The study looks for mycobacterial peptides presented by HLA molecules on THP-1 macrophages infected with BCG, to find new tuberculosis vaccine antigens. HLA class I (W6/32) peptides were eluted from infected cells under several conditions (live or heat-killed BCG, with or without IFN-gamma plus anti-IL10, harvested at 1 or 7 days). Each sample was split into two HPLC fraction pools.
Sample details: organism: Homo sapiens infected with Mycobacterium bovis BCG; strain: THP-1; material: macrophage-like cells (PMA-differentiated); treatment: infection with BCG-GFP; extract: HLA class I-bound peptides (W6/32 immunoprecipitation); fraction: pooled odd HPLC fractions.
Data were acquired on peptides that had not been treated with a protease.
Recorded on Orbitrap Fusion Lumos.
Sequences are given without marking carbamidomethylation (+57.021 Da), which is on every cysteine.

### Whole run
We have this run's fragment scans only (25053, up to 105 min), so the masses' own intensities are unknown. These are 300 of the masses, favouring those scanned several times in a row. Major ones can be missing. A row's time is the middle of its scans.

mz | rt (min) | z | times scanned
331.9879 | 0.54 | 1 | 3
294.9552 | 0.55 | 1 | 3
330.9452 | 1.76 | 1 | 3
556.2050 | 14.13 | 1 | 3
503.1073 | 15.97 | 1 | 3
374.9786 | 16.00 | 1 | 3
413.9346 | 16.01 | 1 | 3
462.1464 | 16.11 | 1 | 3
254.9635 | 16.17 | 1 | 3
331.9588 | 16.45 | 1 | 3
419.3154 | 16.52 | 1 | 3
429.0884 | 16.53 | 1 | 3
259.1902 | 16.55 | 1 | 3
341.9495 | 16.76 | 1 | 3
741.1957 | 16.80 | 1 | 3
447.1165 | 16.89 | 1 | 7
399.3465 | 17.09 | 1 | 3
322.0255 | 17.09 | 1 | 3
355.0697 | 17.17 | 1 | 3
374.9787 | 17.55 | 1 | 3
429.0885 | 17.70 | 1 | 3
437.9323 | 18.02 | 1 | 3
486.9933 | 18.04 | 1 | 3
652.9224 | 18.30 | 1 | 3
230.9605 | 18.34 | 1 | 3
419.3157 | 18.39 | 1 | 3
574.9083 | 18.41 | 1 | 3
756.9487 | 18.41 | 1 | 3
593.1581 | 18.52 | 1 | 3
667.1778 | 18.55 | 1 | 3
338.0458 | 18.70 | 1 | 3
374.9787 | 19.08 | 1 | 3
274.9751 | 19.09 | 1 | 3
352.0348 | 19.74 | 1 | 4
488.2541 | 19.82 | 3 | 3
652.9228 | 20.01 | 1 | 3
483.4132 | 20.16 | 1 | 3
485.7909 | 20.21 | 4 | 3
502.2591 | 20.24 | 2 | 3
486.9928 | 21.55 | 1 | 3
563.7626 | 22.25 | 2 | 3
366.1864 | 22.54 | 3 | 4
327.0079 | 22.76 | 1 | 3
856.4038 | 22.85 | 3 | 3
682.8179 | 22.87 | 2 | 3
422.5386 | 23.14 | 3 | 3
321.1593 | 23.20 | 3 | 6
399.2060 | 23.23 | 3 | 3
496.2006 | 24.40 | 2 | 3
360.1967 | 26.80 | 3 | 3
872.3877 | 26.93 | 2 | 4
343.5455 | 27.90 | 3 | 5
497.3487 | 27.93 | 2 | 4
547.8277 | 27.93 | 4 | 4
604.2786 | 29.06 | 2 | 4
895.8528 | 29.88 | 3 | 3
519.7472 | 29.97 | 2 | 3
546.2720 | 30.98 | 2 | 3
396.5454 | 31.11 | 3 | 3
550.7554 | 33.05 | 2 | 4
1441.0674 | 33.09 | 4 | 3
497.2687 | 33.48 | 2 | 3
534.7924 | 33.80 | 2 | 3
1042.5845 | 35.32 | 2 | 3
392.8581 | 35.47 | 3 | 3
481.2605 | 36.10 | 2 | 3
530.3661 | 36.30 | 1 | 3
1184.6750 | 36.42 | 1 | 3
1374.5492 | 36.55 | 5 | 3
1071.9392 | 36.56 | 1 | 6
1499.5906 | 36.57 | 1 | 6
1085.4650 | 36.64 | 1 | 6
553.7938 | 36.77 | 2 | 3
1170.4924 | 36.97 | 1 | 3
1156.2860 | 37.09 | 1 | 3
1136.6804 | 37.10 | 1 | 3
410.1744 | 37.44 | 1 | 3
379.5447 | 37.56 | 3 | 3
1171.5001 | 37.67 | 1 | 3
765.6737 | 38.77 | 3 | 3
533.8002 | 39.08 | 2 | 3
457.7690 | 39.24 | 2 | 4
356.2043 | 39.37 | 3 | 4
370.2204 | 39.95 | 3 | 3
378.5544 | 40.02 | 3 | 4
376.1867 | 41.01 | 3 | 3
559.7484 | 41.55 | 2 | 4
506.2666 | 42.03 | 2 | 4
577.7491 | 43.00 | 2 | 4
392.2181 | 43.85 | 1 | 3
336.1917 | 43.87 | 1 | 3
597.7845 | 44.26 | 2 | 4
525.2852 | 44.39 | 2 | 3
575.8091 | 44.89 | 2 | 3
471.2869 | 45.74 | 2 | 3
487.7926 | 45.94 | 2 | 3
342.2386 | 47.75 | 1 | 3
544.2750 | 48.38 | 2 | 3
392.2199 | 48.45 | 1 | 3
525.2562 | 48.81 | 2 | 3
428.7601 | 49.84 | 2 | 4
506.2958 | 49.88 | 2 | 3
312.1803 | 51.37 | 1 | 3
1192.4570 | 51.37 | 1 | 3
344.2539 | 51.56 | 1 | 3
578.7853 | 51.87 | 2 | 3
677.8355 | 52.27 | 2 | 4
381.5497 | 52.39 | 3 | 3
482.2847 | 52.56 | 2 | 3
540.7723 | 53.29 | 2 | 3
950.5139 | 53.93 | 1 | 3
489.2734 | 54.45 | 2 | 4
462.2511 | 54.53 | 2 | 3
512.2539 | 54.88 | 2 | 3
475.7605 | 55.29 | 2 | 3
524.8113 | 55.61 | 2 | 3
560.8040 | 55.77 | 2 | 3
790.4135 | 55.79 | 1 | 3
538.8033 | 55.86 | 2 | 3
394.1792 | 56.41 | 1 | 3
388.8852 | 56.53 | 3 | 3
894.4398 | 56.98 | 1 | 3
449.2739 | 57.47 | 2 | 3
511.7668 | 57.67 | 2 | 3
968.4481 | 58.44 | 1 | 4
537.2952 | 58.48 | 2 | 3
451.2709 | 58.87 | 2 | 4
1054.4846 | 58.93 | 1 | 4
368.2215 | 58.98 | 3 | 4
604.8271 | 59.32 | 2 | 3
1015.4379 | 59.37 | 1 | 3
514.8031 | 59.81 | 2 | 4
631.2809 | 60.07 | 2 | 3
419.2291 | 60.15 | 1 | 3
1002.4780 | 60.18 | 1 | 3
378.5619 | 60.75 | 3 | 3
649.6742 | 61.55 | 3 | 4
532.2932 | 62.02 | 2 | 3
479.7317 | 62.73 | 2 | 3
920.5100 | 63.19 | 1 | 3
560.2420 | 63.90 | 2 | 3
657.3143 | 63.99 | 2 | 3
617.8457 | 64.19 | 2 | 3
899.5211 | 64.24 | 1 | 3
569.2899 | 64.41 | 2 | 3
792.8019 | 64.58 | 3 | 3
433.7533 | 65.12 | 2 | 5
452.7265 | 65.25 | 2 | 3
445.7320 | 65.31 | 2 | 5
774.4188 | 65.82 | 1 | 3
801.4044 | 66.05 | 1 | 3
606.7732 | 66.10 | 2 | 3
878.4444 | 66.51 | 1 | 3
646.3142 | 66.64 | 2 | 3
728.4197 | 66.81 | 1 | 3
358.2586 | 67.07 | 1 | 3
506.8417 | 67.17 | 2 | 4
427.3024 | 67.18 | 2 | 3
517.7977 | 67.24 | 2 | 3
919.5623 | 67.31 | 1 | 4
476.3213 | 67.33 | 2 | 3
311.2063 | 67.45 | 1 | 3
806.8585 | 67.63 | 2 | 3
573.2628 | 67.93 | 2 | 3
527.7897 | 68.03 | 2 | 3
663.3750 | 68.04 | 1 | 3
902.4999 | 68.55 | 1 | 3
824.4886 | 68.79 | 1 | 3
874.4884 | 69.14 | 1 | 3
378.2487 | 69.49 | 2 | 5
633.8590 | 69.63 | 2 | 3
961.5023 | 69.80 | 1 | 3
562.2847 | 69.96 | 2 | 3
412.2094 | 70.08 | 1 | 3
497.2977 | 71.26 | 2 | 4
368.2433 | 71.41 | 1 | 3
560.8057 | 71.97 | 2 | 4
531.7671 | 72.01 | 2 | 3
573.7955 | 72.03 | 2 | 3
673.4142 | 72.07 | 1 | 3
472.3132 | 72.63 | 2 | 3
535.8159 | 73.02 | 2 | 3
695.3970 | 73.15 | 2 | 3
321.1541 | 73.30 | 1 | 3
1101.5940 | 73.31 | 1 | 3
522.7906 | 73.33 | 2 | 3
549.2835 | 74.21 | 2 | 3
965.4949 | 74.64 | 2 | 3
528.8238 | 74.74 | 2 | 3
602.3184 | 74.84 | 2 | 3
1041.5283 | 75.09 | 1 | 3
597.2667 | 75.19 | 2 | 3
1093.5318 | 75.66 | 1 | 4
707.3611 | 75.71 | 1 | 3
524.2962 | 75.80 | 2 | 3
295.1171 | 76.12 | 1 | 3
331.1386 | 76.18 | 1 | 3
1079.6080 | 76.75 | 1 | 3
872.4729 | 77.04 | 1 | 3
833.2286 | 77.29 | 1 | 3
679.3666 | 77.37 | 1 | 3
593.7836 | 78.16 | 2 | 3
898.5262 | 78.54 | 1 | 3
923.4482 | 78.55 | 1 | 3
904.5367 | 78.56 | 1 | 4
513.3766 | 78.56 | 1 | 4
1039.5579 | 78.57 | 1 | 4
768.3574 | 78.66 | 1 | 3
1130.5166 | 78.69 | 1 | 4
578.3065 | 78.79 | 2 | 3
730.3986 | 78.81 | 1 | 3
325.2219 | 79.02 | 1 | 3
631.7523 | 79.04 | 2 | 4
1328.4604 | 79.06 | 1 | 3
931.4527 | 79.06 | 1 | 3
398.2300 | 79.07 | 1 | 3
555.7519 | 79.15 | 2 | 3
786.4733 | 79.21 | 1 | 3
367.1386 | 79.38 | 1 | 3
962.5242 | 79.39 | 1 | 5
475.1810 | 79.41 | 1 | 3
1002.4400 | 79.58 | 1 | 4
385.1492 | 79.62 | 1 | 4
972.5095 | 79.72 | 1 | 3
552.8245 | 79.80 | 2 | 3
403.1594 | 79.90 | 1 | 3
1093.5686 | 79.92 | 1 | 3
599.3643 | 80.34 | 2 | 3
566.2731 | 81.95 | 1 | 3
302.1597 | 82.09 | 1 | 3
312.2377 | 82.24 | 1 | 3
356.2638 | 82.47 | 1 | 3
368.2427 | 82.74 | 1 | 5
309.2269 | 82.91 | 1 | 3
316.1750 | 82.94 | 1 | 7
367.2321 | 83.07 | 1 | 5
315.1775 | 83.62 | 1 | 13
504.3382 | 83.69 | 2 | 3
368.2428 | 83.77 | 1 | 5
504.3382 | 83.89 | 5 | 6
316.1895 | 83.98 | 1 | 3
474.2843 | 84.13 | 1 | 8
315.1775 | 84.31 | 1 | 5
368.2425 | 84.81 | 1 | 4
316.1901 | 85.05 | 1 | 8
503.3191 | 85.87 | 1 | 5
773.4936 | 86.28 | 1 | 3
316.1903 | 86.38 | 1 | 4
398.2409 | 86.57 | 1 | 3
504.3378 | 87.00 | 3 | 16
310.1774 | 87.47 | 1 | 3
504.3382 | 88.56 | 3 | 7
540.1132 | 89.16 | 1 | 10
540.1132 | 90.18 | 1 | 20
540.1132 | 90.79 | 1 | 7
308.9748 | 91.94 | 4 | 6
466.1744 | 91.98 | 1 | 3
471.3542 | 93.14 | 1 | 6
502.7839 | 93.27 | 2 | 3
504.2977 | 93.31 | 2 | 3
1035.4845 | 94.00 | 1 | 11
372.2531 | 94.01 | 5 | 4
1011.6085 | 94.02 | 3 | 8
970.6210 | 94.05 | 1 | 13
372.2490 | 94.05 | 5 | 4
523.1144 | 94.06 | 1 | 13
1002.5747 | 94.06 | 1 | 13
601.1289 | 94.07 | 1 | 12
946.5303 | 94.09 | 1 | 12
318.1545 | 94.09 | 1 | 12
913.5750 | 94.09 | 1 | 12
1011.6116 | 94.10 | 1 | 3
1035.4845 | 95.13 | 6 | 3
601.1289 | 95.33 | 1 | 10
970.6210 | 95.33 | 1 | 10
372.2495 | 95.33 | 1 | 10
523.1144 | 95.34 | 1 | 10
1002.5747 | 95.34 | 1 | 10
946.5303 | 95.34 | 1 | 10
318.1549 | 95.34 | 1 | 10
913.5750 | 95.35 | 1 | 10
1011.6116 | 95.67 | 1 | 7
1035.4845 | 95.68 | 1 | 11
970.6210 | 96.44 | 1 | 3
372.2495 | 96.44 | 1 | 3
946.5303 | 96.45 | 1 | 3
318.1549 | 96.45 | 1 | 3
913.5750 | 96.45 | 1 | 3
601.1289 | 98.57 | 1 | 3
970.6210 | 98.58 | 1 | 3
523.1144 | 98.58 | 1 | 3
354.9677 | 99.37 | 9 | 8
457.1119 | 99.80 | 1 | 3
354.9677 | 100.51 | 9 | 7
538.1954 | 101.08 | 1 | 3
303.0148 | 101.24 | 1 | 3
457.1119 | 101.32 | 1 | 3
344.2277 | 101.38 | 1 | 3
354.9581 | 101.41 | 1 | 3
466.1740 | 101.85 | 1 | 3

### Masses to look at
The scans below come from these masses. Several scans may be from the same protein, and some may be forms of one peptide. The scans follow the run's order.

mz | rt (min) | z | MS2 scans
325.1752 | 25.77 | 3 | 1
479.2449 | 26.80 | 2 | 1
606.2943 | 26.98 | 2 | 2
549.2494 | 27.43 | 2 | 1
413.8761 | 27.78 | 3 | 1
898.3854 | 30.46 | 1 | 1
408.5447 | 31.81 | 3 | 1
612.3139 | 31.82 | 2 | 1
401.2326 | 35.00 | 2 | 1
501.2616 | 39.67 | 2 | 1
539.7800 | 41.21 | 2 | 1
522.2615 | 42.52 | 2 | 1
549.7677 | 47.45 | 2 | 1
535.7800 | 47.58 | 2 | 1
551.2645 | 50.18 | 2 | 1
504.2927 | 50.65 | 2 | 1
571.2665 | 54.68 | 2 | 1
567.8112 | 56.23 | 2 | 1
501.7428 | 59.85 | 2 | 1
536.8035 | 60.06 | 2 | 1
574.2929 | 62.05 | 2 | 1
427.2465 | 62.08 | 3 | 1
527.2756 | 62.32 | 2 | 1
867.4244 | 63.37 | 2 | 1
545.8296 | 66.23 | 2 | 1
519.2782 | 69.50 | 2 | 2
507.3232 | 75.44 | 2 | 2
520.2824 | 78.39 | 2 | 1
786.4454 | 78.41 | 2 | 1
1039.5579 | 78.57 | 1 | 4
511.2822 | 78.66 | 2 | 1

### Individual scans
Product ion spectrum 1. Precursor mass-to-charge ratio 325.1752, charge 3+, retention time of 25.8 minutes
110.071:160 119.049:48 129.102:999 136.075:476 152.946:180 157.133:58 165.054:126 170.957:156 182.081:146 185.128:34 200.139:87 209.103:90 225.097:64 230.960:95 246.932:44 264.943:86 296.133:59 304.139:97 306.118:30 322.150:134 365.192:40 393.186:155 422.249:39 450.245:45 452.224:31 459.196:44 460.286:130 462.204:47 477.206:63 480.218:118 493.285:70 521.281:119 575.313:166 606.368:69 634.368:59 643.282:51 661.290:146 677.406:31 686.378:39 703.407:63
Match: IAKPSHASY
Reliability: 99%
Protein: Ras-associated and pleckstrin homology domains-containing protein 1 (RAPH1, Q70E73, Homo sapiens)
Fragment annotation: 136.075 [Imm-Y], 110.071 [Imm-H], 393.186 [int. PSHA], 182.081 [y1], 661.290 [y6], 322.150 [int. PSH], 480.218 [int. PSHAS], 304.139 [int. PSH-18], 606.368 [a6], 477.206 [y4], 634.368 [b6], 296.133 [int. SHA], 157.133 [a2], 643.282 [y6-18], 450.245 [int. KPSH], 459.196 [y4-18], 185.128 [b2]

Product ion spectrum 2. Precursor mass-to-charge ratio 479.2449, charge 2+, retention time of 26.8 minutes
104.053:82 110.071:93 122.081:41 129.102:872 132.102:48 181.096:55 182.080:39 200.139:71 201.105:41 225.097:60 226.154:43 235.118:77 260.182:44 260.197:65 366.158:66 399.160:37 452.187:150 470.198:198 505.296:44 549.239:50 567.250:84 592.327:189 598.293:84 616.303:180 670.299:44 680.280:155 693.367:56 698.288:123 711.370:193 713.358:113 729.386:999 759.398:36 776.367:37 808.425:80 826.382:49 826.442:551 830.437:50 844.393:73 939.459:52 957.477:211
Match: MPHSSSAKL
Reliability: 99%
Protein: Palmitoyltransferase ZDHHC5 (ZDHHC5, Q9C0B5, Homo sapiens)
Fragment annotation: 729.386 [y7], 826.442 [y8], 957.477 [p], 711.370 [y7-18], 592.327 [y6], 680.280 [b7-18], 698.288 [b7], 110.071 [Imm-H], 567.250 [int. PHSSSA], 104.053 [Imm-M], 808.425 [y8-18], 235.118 [int. PH], 200.139 [int. AK], 366.158 [b3], 260.197 [y2], 225.097 [int. HS], 826.382 [b8], 132.102 [y1], 670.299 [a7], 505.296 [y5], 201.105 [a2], 399.160 [int. HSSS]

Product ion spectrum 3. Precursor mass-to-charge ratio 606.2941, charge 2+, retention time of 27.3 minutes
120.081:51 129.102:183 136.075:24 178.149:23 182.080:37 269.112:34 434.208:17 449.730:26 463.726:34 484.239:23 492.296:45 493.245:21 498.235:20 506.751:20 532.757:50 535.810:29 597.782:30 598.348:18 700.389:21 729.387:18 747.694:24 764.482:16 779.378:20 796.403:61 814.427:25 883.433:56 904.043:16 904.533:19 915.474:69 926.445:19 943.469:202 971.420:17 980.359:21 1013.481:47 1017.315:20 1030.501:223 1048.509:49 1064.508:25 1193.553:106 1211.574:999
Match: FPRKGNNESY
Reliability: 99%
Protein: 1,4-alpha-glucan-branching enzyme (GBE1, Q04446, Homo sapiens)
Fragment annotation: 1211.574 [p], 1030.501 [b9], 943.469 [b8], 915.474 [a8], 120.081 [Imm-F], 532.757 [y9^2], 1013.481 [b9-17], 182.080 [y1], 463.726 [b8-17^2], 269.112 [y2], 597.782 [p-17^2], 1064.508 [y9], 814.427 [b7], 136.075 [Imm-Y], 700.389 [b6], 506.751 [b9-18^2], 926.445 [b8-17]

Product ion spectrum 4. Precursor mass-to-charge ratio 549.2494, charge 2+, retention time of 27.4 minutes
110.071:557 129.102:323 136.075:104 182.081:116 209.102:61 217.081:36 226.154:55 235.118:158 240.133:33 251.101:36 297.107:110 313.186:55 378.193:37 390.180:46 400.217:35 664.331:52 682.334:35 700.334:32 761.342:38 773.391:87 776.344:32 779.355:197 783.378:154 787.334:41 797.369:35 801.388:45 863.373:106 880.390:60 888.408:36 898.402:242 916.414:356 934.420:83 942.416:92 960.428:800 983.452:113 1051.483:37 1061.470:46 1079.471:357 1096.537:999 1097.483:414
Match: HPSKSYTDY
Reliability: 99%
Protein: 1,4-alpha-glucan-branching enzyme (GBE1, Q04446, Homo sapiens)
Fragment annotation: 960.428 [y8], 110.071 [Imm-H], 1097.483 [p], 916.414 [b8], 898.402 [b8-18], 235.118 [b2], 783.378 [b7-18], 182.081 [y1], 297.107 [y2], 863.373 [y7], 136.075 [Imm-Y], 942.416 [y8-18], 773.391 [a7], 313.186 [int. PSK], 664.331 [int. PSKSYT], 801.388 [b7], 217.081 [int. TD], 251.101 [int. SY], 682.334 [b6-18], 400.217 [int. PSKS], 776.344 [y6], 700.334 [b6]

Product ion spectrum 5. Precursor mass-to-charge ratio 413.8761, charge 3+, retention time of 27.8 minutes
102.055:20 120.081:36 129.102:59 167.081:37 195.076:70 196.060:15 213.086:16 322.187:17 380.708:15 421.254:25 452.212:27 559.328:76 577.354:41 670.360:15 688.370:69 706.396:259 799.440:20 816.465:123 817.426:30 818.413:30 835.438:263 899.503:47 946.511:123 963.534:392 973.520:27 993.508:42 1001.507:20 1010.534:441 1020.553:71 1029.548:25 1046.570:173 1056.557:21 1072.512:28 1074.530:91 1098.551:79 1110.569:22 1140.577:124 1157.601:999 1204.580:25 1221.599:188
Match: EM[+15.9949]KEERVRF
Reliability: 99%
Protein: Small kinetochore-associated protein (KNSTRN, Q9Y448, Homo sapiens)
Fragment annotation: 1010.534 [b8-64], 963.534 [y7], 835.438 [y6], 706.396 [y5], 1046.570 [y8-64], 946.511 [y7-17], 1074.530 [b8], 577.354 [y4], 120.081 [Imm-F], 817.426 [y6-18], 818.413 [y6-17], 421.254 [y3], 1110.569 [y8], 102.055 [a1], 322.187 [y2], 213.086 [b2-64]

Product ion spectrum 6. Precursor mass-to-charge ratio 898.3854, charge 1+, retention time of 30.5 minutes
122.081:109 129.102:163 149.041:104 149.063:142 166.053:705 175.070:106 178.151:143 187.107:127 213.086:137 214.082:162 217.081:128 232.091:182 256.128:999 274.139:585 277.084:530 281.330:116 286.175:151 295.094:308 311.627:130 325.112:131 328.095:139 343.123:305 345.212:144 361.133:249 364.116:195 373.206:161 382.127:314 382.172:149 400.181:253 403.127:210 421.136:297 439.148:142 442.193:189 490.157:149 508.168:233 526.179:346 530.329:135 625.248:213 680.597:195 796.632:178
Match: SSVVSGSEM[+15.9949]
Reliability: 99%
Protein: Elongator complex protein 1 (ELP1, O95163, Homo sapiens)
Fragment annotation: 166.053 [y1], 274.139 [b3], 277.084 [y2-18], 526.179 [y5], 382.127 [y3], 295.094 [y2], 421.136 [y4-18], 361.133 [int. SGSE], 508.168 [y5-18], 625.248 [y6], 364.116 [y3-18], 232.091 [int. SGS], 214.082 [int. SGS-18], 373.206 [b4], 286.175 [int. SVV], 345.212 [a4], 439.148 [y4], 175.070 [b2]

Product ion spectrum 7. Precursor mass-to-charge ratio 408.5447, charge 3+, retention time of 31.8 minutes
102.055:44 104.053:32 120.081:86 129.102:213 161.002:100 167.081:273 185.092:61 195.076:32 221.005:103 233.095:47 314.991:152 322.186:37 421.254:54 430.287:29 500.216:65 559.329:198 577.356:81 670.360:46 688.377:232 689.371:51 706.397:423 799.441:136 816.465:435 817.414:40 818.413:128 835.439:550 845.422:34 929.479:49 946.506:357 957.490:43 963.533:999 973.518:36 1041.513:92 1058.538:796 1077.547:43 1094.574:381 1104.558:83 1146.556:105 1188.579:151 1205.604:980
Against scan 5, the neutral mass is about 15.99 Da lighter. Recurring here: that scan's y2, y3, y4, y5, y6 and y7. Moved by the same mass: scan 5's b8 to 1058.538, y8 to 1094.574.
Match: EMKEERVRF
Reliability: 99%
Protein: Small kinetochore-associated protein (KNSTRN, Q9Y448, Homo sapiens)
Fragment annotation: 963.533 [y7], 1058.538 [b8], 835.439 [y6], 706.397 [y5], 1094.574 [y8], 946.506 [y7-17], 818.413 [y6-17], 1041.513 [b8-17], 120.081 [Imm-F], 577.356 [y4], 500.216 [b4-18], 421.254 [y3], 689.371 [y5-17], 233.095 [a2], 102.055 [a1], 1077.547 [y8-17], 322.186 [y2], 104.053 [Imm-M]

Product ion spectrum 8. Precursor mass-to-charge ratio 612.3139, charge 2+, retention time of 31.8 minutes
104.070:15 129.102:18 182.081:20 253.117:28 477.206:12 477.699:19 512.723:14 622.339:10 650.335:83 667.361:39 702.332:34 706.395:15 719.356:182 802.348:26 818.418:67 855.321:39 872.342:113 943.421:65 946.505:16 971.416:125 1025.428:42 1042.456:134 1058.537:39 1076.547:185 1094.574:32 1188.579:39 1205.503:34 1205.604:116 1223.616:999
Same neutral mass as scan 7, in a different charge state and at about the same time. The peaks in common include scan 7's b8, y5 and y8.
Match: EMKEERVRF
Reliability: 90%
Protein: Small kinetochore-associated protein (KNSTRN, Q9Y448, Homo sapiens)
Fragment annotation: 1223.616 [p], 1076.547 [y8-18], 818.418 [y6-17], 1058.537 [b8], 1094.574 [y8], 946.505 [y7-17], 706.395 [y5]

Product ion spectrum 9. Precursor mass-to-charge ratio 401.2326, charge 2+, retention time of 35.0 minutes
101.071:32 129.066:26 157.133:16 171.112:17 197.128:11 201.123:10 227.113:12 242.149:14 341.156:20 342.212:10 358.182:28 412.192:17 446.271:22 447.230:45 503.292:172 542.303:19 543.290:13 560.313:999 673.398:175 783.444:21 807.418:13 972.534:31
Match: GALGGSRAL
Reliability: 95%
Protein: Forkhead box protein O3 (FOXO3, O43524, Homo sapiens)
Fragment annotation: 560.313 [y6], 673.398 [y7], 503.292 [y5], 101.071 [a2], 358.182 [int. GGSR], 129.066 [b2], 446.271 [y4], 542.303 [y6-18], 171.112 [int. LG], 242.149 [b3], 543.290 [y6-17], 342.212 [y3-17]

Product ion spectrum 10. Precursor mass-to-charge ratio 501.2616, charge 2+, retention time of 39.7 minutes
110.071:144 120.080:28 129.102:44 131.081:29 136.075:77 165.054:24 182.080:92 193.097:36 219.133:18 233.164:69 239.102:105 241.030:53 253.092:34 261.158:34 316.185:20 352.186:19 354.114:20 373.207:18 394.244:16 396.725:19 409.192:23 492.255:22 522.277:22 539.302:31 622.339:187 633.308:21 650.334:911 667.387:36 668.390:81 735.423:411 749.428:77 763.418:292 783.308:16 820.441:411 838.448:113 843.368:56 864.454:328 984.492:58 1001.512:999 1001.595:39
Match: HPRSTALGY
Reliability: 90%
Protein: Sugar ABC transporter permease (DQP57_23670, A0A329LCB9, Mycobacterium colombiense)
Fragment annotation: 1001.512 [p], 650.334 [b6], 820.441 [b8], 735.423 [a7], 864.454 [y8], 763.418 [b7], 622.339 [a6], 110.071 [Imm-H], 239.102 [y2], 182.080 [y1], 136.075 [Imm-Y], 492.255 [p-18^2], 633.308 [b6-17], 352.186 [y3], 373.207 [b3-18]

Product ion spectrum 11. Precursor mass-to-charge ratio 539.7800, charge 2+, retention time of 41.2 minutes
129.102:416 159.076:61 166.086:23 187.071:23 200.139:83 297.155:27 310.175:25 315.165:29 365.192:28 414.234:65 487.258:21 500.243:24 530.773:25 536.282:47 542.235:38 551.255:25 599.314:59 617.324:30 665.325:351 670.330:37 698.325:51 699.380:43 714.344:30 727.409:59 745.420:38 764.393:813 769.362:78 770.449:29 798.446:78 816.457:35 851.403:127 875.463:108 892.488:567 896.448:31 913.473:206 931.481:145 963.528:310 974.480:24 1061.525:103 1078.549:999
Match: DAKVERVDF
Reliability: 99%
Protein: Serpin B7 (SERPINB7, O75635, Homo sapiens)
Fragment annotation: 1078.549 [p], 764.393 [y6], 892.488 [y7], 665.325 [y5], 963.528 [y8], 913.473 [b8], 875.463 [y7-17], 200.139 [int. AK], 798.446 [b7], 414.234 [b4], 159.076 [a2], 536.282 [y4], 699.380 [b6], 896.448 [b8-17], 770.449 [a7], 315.165 [b3], 297.155 [b3-18], 530.773 [p-18^2], 500.243 [int. ERVD], 166.086 [y1], 187.071 [b2]
Probably mixed in: NLHADFAKY/2 at m/z 539.77, with 310.175 [y2], 365.192 [b3], 551.255 [b5], 698.325 [b6], 714.344 [y6], 769.362 [b7], 851.403 [y7]

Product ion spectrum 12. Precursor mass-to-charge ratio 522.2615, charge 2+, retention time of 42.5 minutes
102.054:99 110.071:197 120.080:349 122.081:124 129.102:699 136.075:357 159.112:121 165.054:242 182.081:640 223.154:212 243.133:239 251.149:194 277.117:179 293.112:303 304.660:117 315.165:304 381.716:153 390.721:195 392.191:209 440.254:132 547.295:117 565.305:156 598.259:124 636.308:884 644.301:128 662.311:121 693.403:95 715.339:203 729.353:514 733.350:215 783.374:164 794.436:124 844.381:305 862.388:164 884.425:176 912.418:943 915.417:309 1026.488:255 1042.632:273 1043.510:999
Match: KADPSHFEL
Reliability: 99%
Protein: Ribosomal protein S6 kinase alpha-1 (RPS6KA1, Q15418, Homo sapiens)
Fragment annotation: 1043.510 [p], 912.418 [b8], 636.308 [b6], 729.353 [y6], 120.080 [Imm-F], 915.417 [y8], 844.381 [y7], 315.165 [b3], 243.133 [y2-18], 392.191 [b7^2], 110.071 [Imm-H], 884.425 [a8], 783.374 [b7], 598.259 [int. PSHFE], 102.054 [Imm-E]

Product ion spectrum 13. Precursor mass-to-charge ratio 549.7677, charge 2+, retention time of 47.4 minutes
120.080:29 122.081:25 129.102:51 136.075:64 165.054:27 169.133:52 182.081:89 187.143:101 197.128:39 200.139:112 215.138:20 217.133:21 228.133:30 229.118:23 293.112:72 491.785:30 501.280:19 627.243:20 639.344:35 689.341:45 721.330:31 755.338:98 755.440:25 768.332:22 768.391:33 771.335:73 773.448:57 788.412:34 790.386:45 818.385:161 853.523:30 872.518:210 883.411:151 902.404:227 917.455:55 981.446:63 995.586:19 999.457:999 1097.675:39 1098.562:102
Match: VPFKQGMEY
Reliability: 99%
Protein: Acylamino-acid-releasing enzyme (APEH, P13798, Homo sapiens)
Fragment annotation: 999.457 [y8], 902.404 [y7], 755.338 [y6], 182.081 [y1], 293.112 [y2-18], 136.075 [Imm-Y], 981.446 [y8-18], 917.455 [b8], 169.133 [a2], 689.341 [int. PFKQGM], 197.128 [b2], 788.412 [b7], 228.133 [b4-17^2], 120.080 [Imm-F], 627.243 [y5], 501.280 [int. PFKQ]

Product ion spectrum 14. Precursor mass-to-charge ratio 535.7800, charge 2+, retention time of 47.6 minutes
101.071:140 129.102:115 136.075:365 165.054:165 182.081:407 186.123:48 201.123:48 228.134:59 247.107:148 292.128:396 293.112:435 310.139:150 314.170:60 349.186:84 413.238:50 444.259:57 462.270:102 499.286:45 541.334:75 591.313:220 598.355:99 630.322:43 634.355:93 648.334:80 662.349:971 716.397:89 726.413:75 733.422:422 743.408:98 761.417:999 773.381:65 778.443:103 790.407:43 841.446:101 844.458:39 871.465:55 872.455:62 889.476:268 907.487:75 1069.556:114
Match: YGKLEAVQY
Reliability: 99%
Protein: Cystatin-A (CSTA, P01040, Homo sapiens)
Fragment annotation: 761.417 [b7], 662.349 [b6], 293.112 [y2-17], 733.422 [a7], 182.081 [y1], 292.128 [y2-18], 136.075 [Imm-Y], 889.476 [b8], 591.313 [b5], 310.139 [y2], 101.071 [Imm-Q], 462.270 [b4], 743.408 [b7-18], 634.355 [a6], 349.186 [b3], 907.487 [y8], 872.455 [b8-17], 314.170 [int. LEA], 228.134 [int. VQ], 444.259 [b4-18], 871.465 [b8-18], 413.238 [int. LEAV], 186.123 [int. GK]

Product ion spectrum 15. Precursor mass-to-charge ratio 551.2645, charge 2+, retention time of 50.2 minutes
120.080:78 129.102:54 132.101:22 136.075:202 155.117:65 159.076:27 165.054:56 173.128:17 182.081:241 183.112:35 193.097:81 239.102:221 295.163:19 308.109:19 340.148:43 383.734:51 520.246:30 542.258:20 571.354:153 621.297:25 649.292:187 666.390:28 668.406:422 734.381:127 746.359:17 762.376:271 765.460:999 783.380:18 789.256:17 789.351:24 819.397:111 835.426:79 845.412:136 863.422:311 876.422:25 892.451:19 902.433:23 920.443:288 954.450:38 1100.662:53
Match: FSREELTGY
Reliability: 99%
Protein: RAS guanyl-releasing protein 4 (RASGRP4, Q8TDF6, Homo sapiens)
Fragment annotation: 863.422 [b7], 920.443 [b8], 762.376 [b6], 182.081 [y1], 239.102 [y2], 136.075 [Imm-Y], 649.292 [b5], 845.412 [b7-18], 734.381 [a6], 835.426 [a7], 120.080 [Imm-F], 340.148 [y3], 954.450 [y8], 520.246 [b4], 159.076 [int. TG], 621.297 [a5], 902.433 [b8-18], 542.258 [p-18^2], 892.451 [a8]

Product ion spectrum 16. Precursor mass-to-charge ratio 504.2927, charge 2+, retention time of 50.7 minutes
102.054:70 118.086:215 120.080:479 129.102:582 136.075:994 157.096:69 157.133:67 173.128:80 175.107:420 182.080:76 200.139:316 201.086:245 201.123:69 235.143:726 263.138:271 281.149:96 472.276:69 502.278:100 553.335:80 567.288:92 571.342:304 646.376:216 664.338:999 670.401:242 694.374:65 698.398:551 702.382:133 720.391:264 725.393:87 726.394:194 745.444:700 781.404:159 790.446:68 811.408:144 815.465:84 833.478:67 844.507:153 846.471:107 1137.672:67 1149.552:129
Match: YVVKETIGV
Reliability: 99%
Protein: Ribosomal protein S6 kinase alpha-1 (RPS6KA1, Q15418, Homo sapiens)
Fragment annotation: 136.075 [Imm-Y], 235.143 [a2], 745.444 [y7], 175.107 [y2], 263.138 [b2], 720.391 [b6], 646.376 [y6], 118.086 [y1], 844.507 [y8], 702.382 [b6-18], 815.465 [b7-18], 102.054 [Imm-E], 157.096 [y2-18], 472.276 [int. KETI], 833.478 [b7]

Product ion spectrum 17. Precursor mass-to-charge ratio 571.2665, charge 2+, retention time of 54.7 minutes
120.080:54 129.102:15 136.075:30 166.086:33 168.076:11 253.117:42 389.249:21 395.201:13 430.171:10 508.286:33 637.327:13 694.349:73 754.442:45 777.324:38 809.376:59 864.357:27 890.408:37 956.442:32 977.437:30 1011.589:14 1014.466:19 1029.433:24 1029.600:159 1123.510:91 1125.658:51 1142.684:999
Match: QGFDGELRGY
Reliability: 99%
Protein: DDB1- and CUL4-associated factor 12-like protein 1 (DCAF12L1, Q5VU92, Homo sapiens)
Fragment annotation: 694.349 [y6], 809.376 [y7], 120.080 [Imm-F], 508.286 [y4], 956.442 [y8], 136.075 [Imm-Y], 637.327 [y5], 395.201 [y3], 168.076 [b2-18], 430.171 [b4-18]

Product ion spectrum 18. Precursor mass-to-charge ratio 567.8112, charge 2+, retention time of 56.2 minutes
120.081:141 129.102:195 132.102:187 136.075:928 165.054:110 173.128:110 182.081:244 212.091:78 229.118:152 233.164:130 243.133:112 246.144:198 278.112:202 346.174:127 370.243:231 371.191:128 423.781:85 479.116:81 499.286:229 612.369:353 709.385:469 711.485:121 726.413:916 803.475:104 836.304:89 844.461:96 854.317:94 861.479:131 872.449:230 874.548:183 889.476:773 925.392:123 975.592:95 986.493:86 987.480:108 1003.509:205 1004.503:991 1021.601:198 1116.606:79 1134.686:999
Match: KLQELNYNL
Reliability: 99%
Protein: Signal transducer and activator of transcription 1-alpha/beta (STAT1, P42224, Homo sapiens)
Fragment annotation: 136.075 [Imm-Y], 726.413 [b6], 889.476 [b7], 709.385 [b6-17], 612.369 [b5], 370.243 [b3], 872.449 [b7-17], 499.286 [b4], 1003.509 [b8], 278.112 [int. NY], 246.144 [y2], 132.102 [y1], 229.118 [y2-17], 861.479 [a7], 371.191 [int. LQE], 243.133 [int. EL], 986.493 [b8-17]

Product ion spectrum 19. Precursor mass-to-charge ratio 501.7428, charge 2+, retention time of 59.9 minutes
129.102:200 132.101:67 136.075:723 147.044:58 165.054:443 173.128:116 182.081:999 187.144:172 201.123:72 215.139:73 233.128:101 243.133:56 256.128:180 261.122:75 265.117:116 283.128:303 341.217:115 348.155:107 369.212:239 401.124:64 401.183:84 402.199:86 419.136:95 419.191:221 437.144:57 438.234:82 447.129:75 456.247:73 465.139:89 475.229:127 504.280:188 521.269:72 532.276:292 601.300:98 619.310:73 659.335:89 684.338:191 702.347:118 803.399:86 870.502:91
Match: YPSAISTTY
Reliability: 99%
Protein: Myocyte-specific enhancer factor 2C (MEF2C, Q06413, Homo sapiens)
Fragment annotation: 182.081 [y1], 136.075 [Imm-Y], 283.128 [y2], 532.276 [b5], 369.212 [int. PSAI], 419.191 [b4], 504.280 [a5], 256.128 [int. PSA], 702.347 [b7-18], 265.117 [y2-18], 173.128 [int. IS-28], 348.155 [b3], 233.128 [a2], 601.300 [b6-18], 401.183 [b4-18], 261.122 [b2], 619.310 [b6], 456.247 [int. PSAIS], 201.123 [int. IS]

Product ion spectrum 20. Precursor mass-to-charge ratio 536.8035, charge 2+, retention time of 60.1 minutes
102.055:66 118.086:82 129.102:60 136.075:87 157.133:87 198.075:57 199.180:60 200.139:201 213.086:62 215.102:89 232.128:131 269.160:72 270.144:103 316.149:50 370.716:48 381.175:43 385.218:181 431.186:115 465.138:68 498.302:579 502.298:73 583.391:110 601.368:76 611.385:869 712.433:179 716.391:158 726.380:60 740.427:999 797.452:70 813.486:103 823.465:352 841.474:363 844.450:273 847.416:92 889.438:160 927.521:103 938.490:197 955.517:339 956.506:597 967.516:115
Match: RLDIIETNV
Reliability: 99%
Protein: Elongator complex protein 1 (ELP1, O95163, Homo sapiens)
Fragment annotation: 740.427 [b6], 611.385 [b5], 498.302 [b4], 841.474 [b7], 823.465 [b7-18], 955.517 [b8], 938.490 [b8-17], 385.218 [b3], 712.433 [a6], 232.128 [y2], 583.391 [a5], 927.521 [a8], 215.102 [y2-17], 118.086 [y1], 102.055 [Imm-E], 316.149 [y3-17], 370.716 [b6^2]

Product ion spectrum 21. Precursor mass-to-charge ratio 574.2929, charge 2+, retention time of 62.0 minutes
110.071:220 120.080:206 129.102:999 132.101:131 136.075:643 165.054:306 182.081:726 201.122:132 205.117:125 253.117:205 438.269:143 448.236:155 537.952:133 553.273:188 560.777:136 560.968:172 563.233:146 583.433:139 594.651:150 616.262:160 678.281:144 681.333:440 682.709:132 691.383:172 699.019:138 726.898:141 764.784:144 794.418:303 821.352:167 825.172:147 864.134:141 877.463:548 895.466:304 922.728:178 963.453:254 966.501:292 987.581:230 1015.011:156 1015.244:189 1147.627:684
Match: KGYGFQITAY
Reliability: 90%
Protein: Protein SLX4IP (SLX4IP, Q5VYV7, Homo sapiens)
Fragment annotation: 182.081 [y1], 136.075 [Imm-Y], 681.333 [b6], 895.466 [b8], 794.418 [b7], 966.501 [b9], 120.080 [Imm-F], 253.117 [y2], 553.273 [b5], 448.236 [b8^2]

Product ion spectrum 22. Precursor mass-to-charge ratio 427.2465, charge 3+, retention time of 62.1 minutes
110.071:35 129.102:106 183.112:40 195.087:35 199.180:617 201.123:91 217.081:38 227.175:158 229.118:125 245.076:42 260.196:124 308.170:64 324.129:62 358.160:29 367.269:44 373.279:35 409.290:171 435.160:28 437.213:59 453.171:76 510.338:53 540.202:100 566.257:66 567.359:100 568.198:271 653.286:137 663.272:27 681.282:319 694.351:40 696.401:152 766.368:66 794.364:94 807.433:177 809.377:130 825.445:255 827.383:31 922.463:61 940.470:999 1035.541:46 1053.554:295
Match: ILLDEEGHIKL
Reliability: 50%
Competing matches: ILLDEEGHIKI - 50%
Protein: Ribosomal protein S6 kinase alpha-1 (RPS6KA1, Q15418, Homo sapiens) (or a close relative)
Fragment annotation for the first candidate: 940.470 [y8], 199.180 [a2], 1053.554 [y9], 825.445 [y7], 807.433 [y7-18], 227.175 [b2], 696.401 [y6], 229.118 [int. LD], 260.196 [y2], 567.359 [y5], 201.123 [int. LD-28], 453.171 [int. EEGH], 308.170 [int. GHI], 324.129 [int. EGH], 922.463 [y8-18], 437.213 [int. EGHI], 510.338 [y4], 1035.541 [y9-18], 245.076 [int. DE], 217.081 [int. DE-28], 195.087 [int. GH], 110.071 [Imm-H], 373.279 [y3], 358.160 [int. LDE]

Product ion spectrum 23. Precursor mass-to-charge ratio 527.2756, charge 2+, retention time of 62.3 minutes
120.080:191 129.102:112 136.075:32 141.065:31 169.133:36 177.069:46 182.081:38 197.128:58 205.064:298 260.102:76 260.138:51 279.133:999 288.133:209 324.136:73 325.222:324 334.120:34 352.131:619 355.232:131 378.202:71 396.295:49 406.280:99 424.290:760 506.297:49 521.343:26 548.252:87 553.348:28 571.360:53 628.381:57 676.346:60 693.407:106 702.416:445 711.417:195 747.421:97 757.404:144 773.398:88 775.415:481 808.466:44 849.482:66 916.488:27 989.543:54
Match: M[+15.9949]GFPVKVPY
Reliability: 99%
Protein: General transcription factor II-I (GTF2I, P78347, Homo sapiens)
Fragment annotation: 279.133 [y2], 424.290 [int. PVKV], 352.131 [b3], 775.415 [b7], 702.416 [y6], 325.222 [int. PVK], 205.064 [b2], 288.133 [b3-64], 711.417 [b7-64], 120.080 [Imm-F], 757.404 [b7-18], 747.421 [a7], 548.252 [b5], 324.136 [a3], 378.202 [y3], 849.482 [y7], 676.346 [b6], 197.128 [int. PV], 506.297 [y4], 177.069 [a2], 808.466 [b8-64], 182.081 [y1], 169.133 [int. PV-28], 334.120 [b3-18], 136.075 [Imm-Y], 141.065 [b2-64], 521.343 [int. PVKVP]

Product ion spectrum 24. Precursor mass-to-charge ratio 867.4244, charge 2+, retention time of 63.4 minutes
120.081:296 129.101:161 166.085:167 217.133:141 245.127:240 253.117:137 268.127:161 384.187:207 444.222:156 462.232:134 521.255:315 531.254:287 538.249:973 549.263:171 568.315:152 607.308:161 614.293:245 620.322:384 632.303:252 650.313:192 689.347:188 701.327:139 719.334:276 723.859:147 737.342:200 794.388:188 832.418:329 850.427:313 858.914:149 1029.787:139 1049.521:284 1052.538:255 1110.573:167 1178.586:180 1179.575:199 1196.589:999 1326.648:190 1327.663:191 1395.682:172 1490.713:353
Match: FPYTTKGSGLGSPTSSF
Reliability: 90%
Protein: Forkhead box protein O3 (FOXO3, O43524, Homo sapiens)
Fragment annotation: 1196.589 [b12], 538.249 [y5], 120.081 [Imm-F], 1052.538 [b10], 245.127 [b2], 1327.663 [y14 iso1], 1326.648 [y14], 1178.586 [b12-18], 166.085 [y1], 858.914 [p-17^2], 217.133 [a2], 253.117 [y2]

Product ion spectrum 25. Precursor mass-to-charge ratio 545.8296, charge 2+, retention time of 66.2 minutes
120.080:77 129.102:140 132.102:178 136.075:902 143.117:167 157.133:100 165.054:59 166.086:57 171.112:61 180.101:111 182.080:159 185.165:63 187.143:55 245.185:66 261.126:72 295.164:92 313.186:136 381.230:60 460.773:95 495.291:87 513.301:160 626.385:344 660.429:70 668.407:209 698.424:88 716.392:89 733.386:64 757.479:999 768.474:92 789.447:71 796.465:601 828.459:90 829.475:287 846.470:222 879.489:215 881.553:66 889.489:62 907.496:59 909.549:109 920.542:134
Match: GLYPSKSIIL
Reliability: 50%
Competing matches: GLYPSKSILL - 50%
Protein: Galectin-9 (LGALS9, O00182, Homo sapiens) (or a close relative)
Fragment annotation for the first candidate: 757.479 [y7], 136.075 [Imm-Y], 626.385 [int. PSKSII], 846.470 [b8], 132.102 [y1], 143.117 [a2], 513.301 [int. PSKSI], 313.186 [int. PSK], 920.542 [y8], 460.773 [y8^2], 828.459 [b8-18], 660.429 [y6], 245.185 [y2], 733.386 [b7], 171.112 [b2]

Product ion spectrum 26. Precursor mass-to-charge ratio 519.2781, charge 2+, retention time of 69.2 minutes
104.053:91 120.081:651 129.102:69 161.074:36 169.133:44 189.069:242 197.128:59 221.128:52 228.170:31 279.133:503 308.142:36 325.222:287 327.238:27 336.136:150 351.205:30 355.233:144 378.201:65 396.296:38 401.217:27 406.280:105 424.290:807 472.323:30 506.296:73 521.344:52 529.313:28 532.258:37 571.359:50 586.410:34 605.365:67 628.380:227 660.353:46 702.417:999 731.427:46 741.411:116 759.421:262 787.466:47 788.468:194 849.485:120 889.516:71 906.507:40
Relative to scan 23, this peptide measures about 16.00 Da lighter. Shared peaks include that scan's y2, y3, y4, y6 and y7. Shifted by that mass: that scan's b2 to 189.069, b3 to 336.136, b5 to 532.258, b6 to 660.353, b7 to 759.421.
Match: MGFPVKVPY
Reliability: 99%
Protein: General transcription factor II-I (GTF2I, P78347, Homo sapiens)
Fragment annotation: 702.417 [y6], 424.290 [int. PVKV], 120.081 [Imm-F], 279.133 [y2], 325.222 [int. PVK], 759.421 [b7], 189.069 [b2], 336.136 [b3], 849.485 [y7], 741.411 [b7-18], 104.053 [Imm-M], 506.296 [y4], 605.365 [y5], 378.201 [y3], 197.128 [int. PV], 521.344 [int. PVKVP], 660.353 [b6], 731.427 [a7], 169.133 [int. PV-28], 906.507 [y8], 532.258 [b5], 308.142 [a3], 161.074 [a2], 228.170 [int. VK], 401.217 [int. GFPV], 327.238 [int. VKV]

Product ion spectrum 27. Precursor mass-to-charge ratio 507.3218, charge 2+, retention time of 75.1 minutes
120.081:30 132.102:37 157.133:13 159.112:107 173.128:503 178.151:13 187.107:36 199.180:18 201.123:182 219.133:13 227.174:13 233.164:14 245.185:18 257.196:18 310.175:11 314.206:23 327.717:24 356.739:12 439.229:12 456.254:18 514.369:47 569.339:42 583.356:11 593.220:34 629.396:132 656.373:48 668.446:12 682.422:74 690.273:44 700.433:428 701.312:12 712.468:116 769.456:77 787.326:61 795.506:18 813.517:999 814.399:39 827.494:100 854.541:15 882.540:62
Match: SILADRILL
Reliability: 99%
Protein: Protein transport protein Sec23B (SEC23B, Q15437, Homo sapiens) (or a close relative)
Fragment annotation: 813.517 [y7], 173.128 [a2], 700.433 [y6], 201.123 [b2], 629.396 [y5], 769.456 [b7], 682.422 [y6-18], 882.540 [b8], 656.373 [b6], 514.369 [y4], 132.102 [y1], 314.206 [b3], 245.185 [y2], 795.506 [y7-18], 456.254 [int. LADR], 854.541 [a8], 227.174 [y2-18]

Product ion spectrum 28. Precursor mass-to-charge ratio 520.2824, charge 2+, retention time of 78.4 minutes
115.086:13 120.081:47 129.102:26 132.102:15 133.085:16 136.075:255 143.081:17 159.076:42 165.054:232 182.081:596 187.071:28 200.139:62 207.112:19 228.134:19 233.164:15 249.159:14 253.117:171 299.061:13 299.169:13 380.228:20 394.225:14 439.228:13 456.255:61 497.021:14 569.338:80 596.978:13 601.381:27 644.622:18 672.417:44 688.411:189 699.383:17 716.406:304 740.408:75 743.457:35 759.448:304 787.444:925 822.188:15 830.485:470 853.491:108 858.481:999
Match: DAIRLFAAY
Reliability: 99%
Protein: Phosphatidylinositol-binding clathrin assembly protein (PICALM, Q13492, Homo sapiens)
Fragment annotation: 858.481 [b8], 787.444 [b7], 182.081 [y1], 830.485 [a8], 716.406 [b6], 759.448 [a7], 136.075 [Imm-Y], 688.411 [a6], 253.117 [y2], 853.491 [y7], 569.338 [b5], 740.408 [y6], 456.255 [b4], 120.081 [Imm-F], 159.076 [a2], 187.071 [b2], 699.383 [b6-17], 143.081 [int. AA], 394.225 [b7^2], 115.086 [int. AA-28], 439.228 [b4-17]

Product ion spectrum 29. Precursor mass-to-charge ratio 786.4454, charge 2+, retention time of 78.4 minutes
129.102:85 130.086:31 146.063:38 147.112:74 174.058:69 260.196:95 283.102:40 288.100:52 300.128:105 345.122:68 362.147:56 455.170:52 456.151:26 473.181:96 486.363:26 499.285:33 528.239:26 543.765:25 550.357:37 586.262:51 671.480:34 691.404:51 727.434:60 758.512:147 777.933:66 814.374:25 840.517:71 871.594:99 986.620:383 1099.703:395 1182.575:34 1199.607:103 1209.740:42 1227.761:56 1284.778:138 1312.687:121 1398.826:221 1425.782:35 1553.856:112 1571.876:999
Match: [+42.0106]-MNGQLDLSGKLIIK
Reliability: 99%
Protein: Protein TFG (TFG, Q92734, Homo sapiens)
Fragment annotation: 1571.876 [p], 1099.703 [y10], 986.620 [y9], 1398.826 [y13], 758.512 [y7], 1284.778 [y12], 1312.687 [b12], 300.128 [int. NGQ], 1199.607 [b11], 871.594 [y8], 473.181 [b4], 260.196 [y2], 129.102 [y1-18], 147.112 [y1], 174.058 [b1], 345.122 [b3], 777.933 [p-17^2], 1227.761 [y11], 288.100 [b2], 455.170 [b4-18], 586.262 [b5], 691.404 [y13-17^2], 146.063 [a1], 550.357 [y10^2], 1425.782 [b13], 671.480 [y6], 1182.575 [b11-17], 130.086 [y1-17], 486.363 [y4], 456.151 [b4-17], 543.765 [b10^2], 814.374 [b7]

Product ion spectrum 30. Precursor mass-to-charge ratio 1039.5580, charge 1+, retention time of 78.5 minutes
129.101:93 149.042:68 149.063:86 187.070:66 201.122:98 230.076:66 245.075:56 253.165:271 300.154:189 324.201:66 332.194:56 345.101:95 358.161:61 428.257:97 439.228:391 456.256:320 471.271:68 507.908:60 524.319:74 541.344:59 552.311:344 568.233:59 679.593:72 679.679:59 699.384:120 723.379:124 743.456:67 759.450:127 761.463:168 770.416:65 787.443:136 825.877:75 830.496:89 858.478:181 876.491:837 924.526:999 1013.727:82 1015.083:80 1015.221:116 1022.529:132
The same neutral mass as scan 28, in a different charge state and at about the same time. Shared peaks include that scan's b2, b4, b7 and b8.
Match: DAIRLFAAY
Reliability: 99%
Protein: Phosphatidylinositol-binding clathrin assembly protein (PICALM, Q13492, Homo sapiens)
Fragment annotation: 924.526 [y8], 439.228 [b4-17], 552.311 [b5-17], 456.256 [b4], 300.154 [b3], 858.478 [b8], 787.443 [b7], 1022.529 [p-17], 759.450 [a7], 723.379 [y6-17], 699.384 [b6-17], 428.257 [a4], 187.070 [b2], 770.416 [b7-17], 332.194 [int. LFA]

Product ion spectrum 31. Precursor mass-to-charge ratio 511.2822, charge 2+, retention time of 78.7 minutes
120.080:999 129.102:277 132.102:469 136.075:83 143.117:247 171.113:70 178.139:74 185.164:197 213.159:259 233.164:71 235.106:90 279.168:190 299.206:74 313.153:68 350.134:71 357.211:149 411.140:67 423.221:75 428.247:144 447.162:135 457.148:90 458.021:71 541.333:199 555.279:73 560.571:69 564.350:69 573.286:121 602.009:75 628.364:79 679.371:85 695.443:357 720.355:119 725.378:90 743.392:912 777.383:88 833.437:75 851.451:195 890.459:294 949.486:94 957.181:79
Match: GLKELSDFL
Reliability: 99%
Protein: eIF5-mimic protein 1 (BZW2, Q9Y6E2, Homo sapiens)
Fragment annotation: 120.080 [Imm-F], 743.392 [b7], 132.102 [y1], 890.459 [b8], 143.117 [a2], 541.333 [b5], 851.451 [y7], 279.168 [y2], 428.247 [b4], 725.378 [b7-18], 628.364 [b6], 833.437 [y7-18], 299.206 [b3], 350.134 [int. SDF], 171.113 [b2]

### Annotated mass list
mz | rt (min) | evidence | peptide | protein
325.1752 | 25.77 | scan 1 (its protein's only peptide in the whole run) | IAKPSHASY | RAPH1 (rests on one peptide)
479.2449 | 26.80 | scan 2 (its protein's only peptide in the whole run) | MPHSSSAKL | ZDHHC5 (rests on one peptide)
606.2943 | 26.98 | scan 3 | FPRKGNNESY | GBE1
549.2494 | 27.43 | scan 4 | HPSKSYTDY | GBE1
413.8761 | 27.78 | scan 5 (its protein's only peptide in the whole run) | EM[+15.9949]KEERVRF | KNSTRN (rests on one peptide)
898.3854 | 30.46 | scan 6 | SSVVSGSEM[+15.9949] | ELP1
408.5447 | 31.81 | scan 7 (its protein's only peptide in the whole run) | EMKEERVRF | KNSTRN (rests on one peptide)
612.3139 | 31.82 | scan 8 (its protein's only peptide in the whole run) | EMKEERVRF | KNSTRN (rests on one peptide)
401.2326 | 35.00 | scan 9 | GALGGSRAL | FOXO3
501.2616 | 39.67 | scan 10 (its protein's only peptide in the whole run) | HPRSTALGY | Sugar ABC transporter permease (A0A329LCB9) (rests on one peptide)
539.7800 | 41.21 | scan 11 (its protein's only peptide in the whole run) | DAKVERVDF | SERPINB7 (rests on one peptide)
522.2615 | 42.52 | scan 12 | KADPSHFEL | RPS6KA1
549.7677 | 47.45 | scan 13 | VPFKQGMEY | APEH
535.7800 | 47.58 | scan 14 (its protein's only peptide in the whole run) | YGKLEAVQY | CSTA (rests on one peptide)
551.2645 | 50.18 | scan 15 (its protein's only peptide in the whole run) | FSREELTGY | RASGRP4 (rests on one peptide)
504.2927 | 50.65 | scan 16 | YVVKETIGV | RPS6KA1
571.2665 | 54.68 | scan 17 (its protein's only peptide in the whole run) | QGFDGELRGY | DCAF12L1 (rests on one peptide)
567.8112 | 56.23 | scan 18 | KLQELNYNL | STAT1
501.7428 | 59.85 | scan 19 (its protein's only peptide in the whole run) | YPSAISTTY | MEF2C (rests on one peptide)
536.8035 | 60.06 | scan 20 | RLDIIETNV | ELP1
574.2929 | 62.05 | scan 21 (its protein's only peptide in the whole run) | KGYGFQITAY | SLX4IP (rests on one peptide)
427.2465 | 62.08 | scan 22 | ILLDEEGHIKL (I or L uncertain) | RPS6KA1 (or a close relative)
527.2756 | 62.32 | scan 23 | M[+15.9949]GFPVKVPY | GTF2I
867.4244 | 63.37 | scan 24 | FPYTTKGSGLGSPTSSF | FOXO3
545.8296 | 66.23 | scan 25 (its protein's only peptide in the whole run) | GLYPSKSIIL (I or L uncertain) | LGALS9 (or a close relative) (rests on one peptide)
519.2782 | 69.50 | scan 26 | MGFPVKVPY | GTF2I
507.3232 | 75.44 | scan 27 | SILADRILL | SEC23B (or a close relative)
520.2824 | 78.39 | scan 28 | DAIRLFAAY | PICALM
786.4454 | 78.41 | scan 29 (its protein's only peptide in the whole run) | [+42.0106]-MNGQLDLSGKLIIK | TFG (rests on one peptide)
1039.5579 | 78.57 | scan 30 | DAIRLFAAY | PICALM
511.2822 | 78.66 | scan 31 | GLKELSDFL | BZW2

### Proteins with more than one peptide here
- Scans 3 and 4: 2 peptides of 1,4-alpha-glucan-branching enzyme (GBE1, Q04446, Homo sapiens). These scans cover residues 551-560 and 628-636 of its 702 residues.
- Scans 6 and 20: 2 peptides of Elongator complex protein 1 (ELP1, O95163, Homo sapiens). These scans cover residues 1101-1109 and 1170-1178 of its 1332 residues.
- Scans 9 and 24: 2 peptides of Forkhead box protein O3 (FOXO3, O43524, Homo sapiens). These scans cover residues 414-430 and 542-550 of its 673 residues.
- Scans 12, 16 and 22: 3 peptides of Ribosomal protein S6 kinase alpha-1 (RPS6KA1, Q15418, Homo sapiens). These scans cover residues 56-64, 193-203 and 418-426 of its 735 residues. 1 of the peptides could also come from a close relative.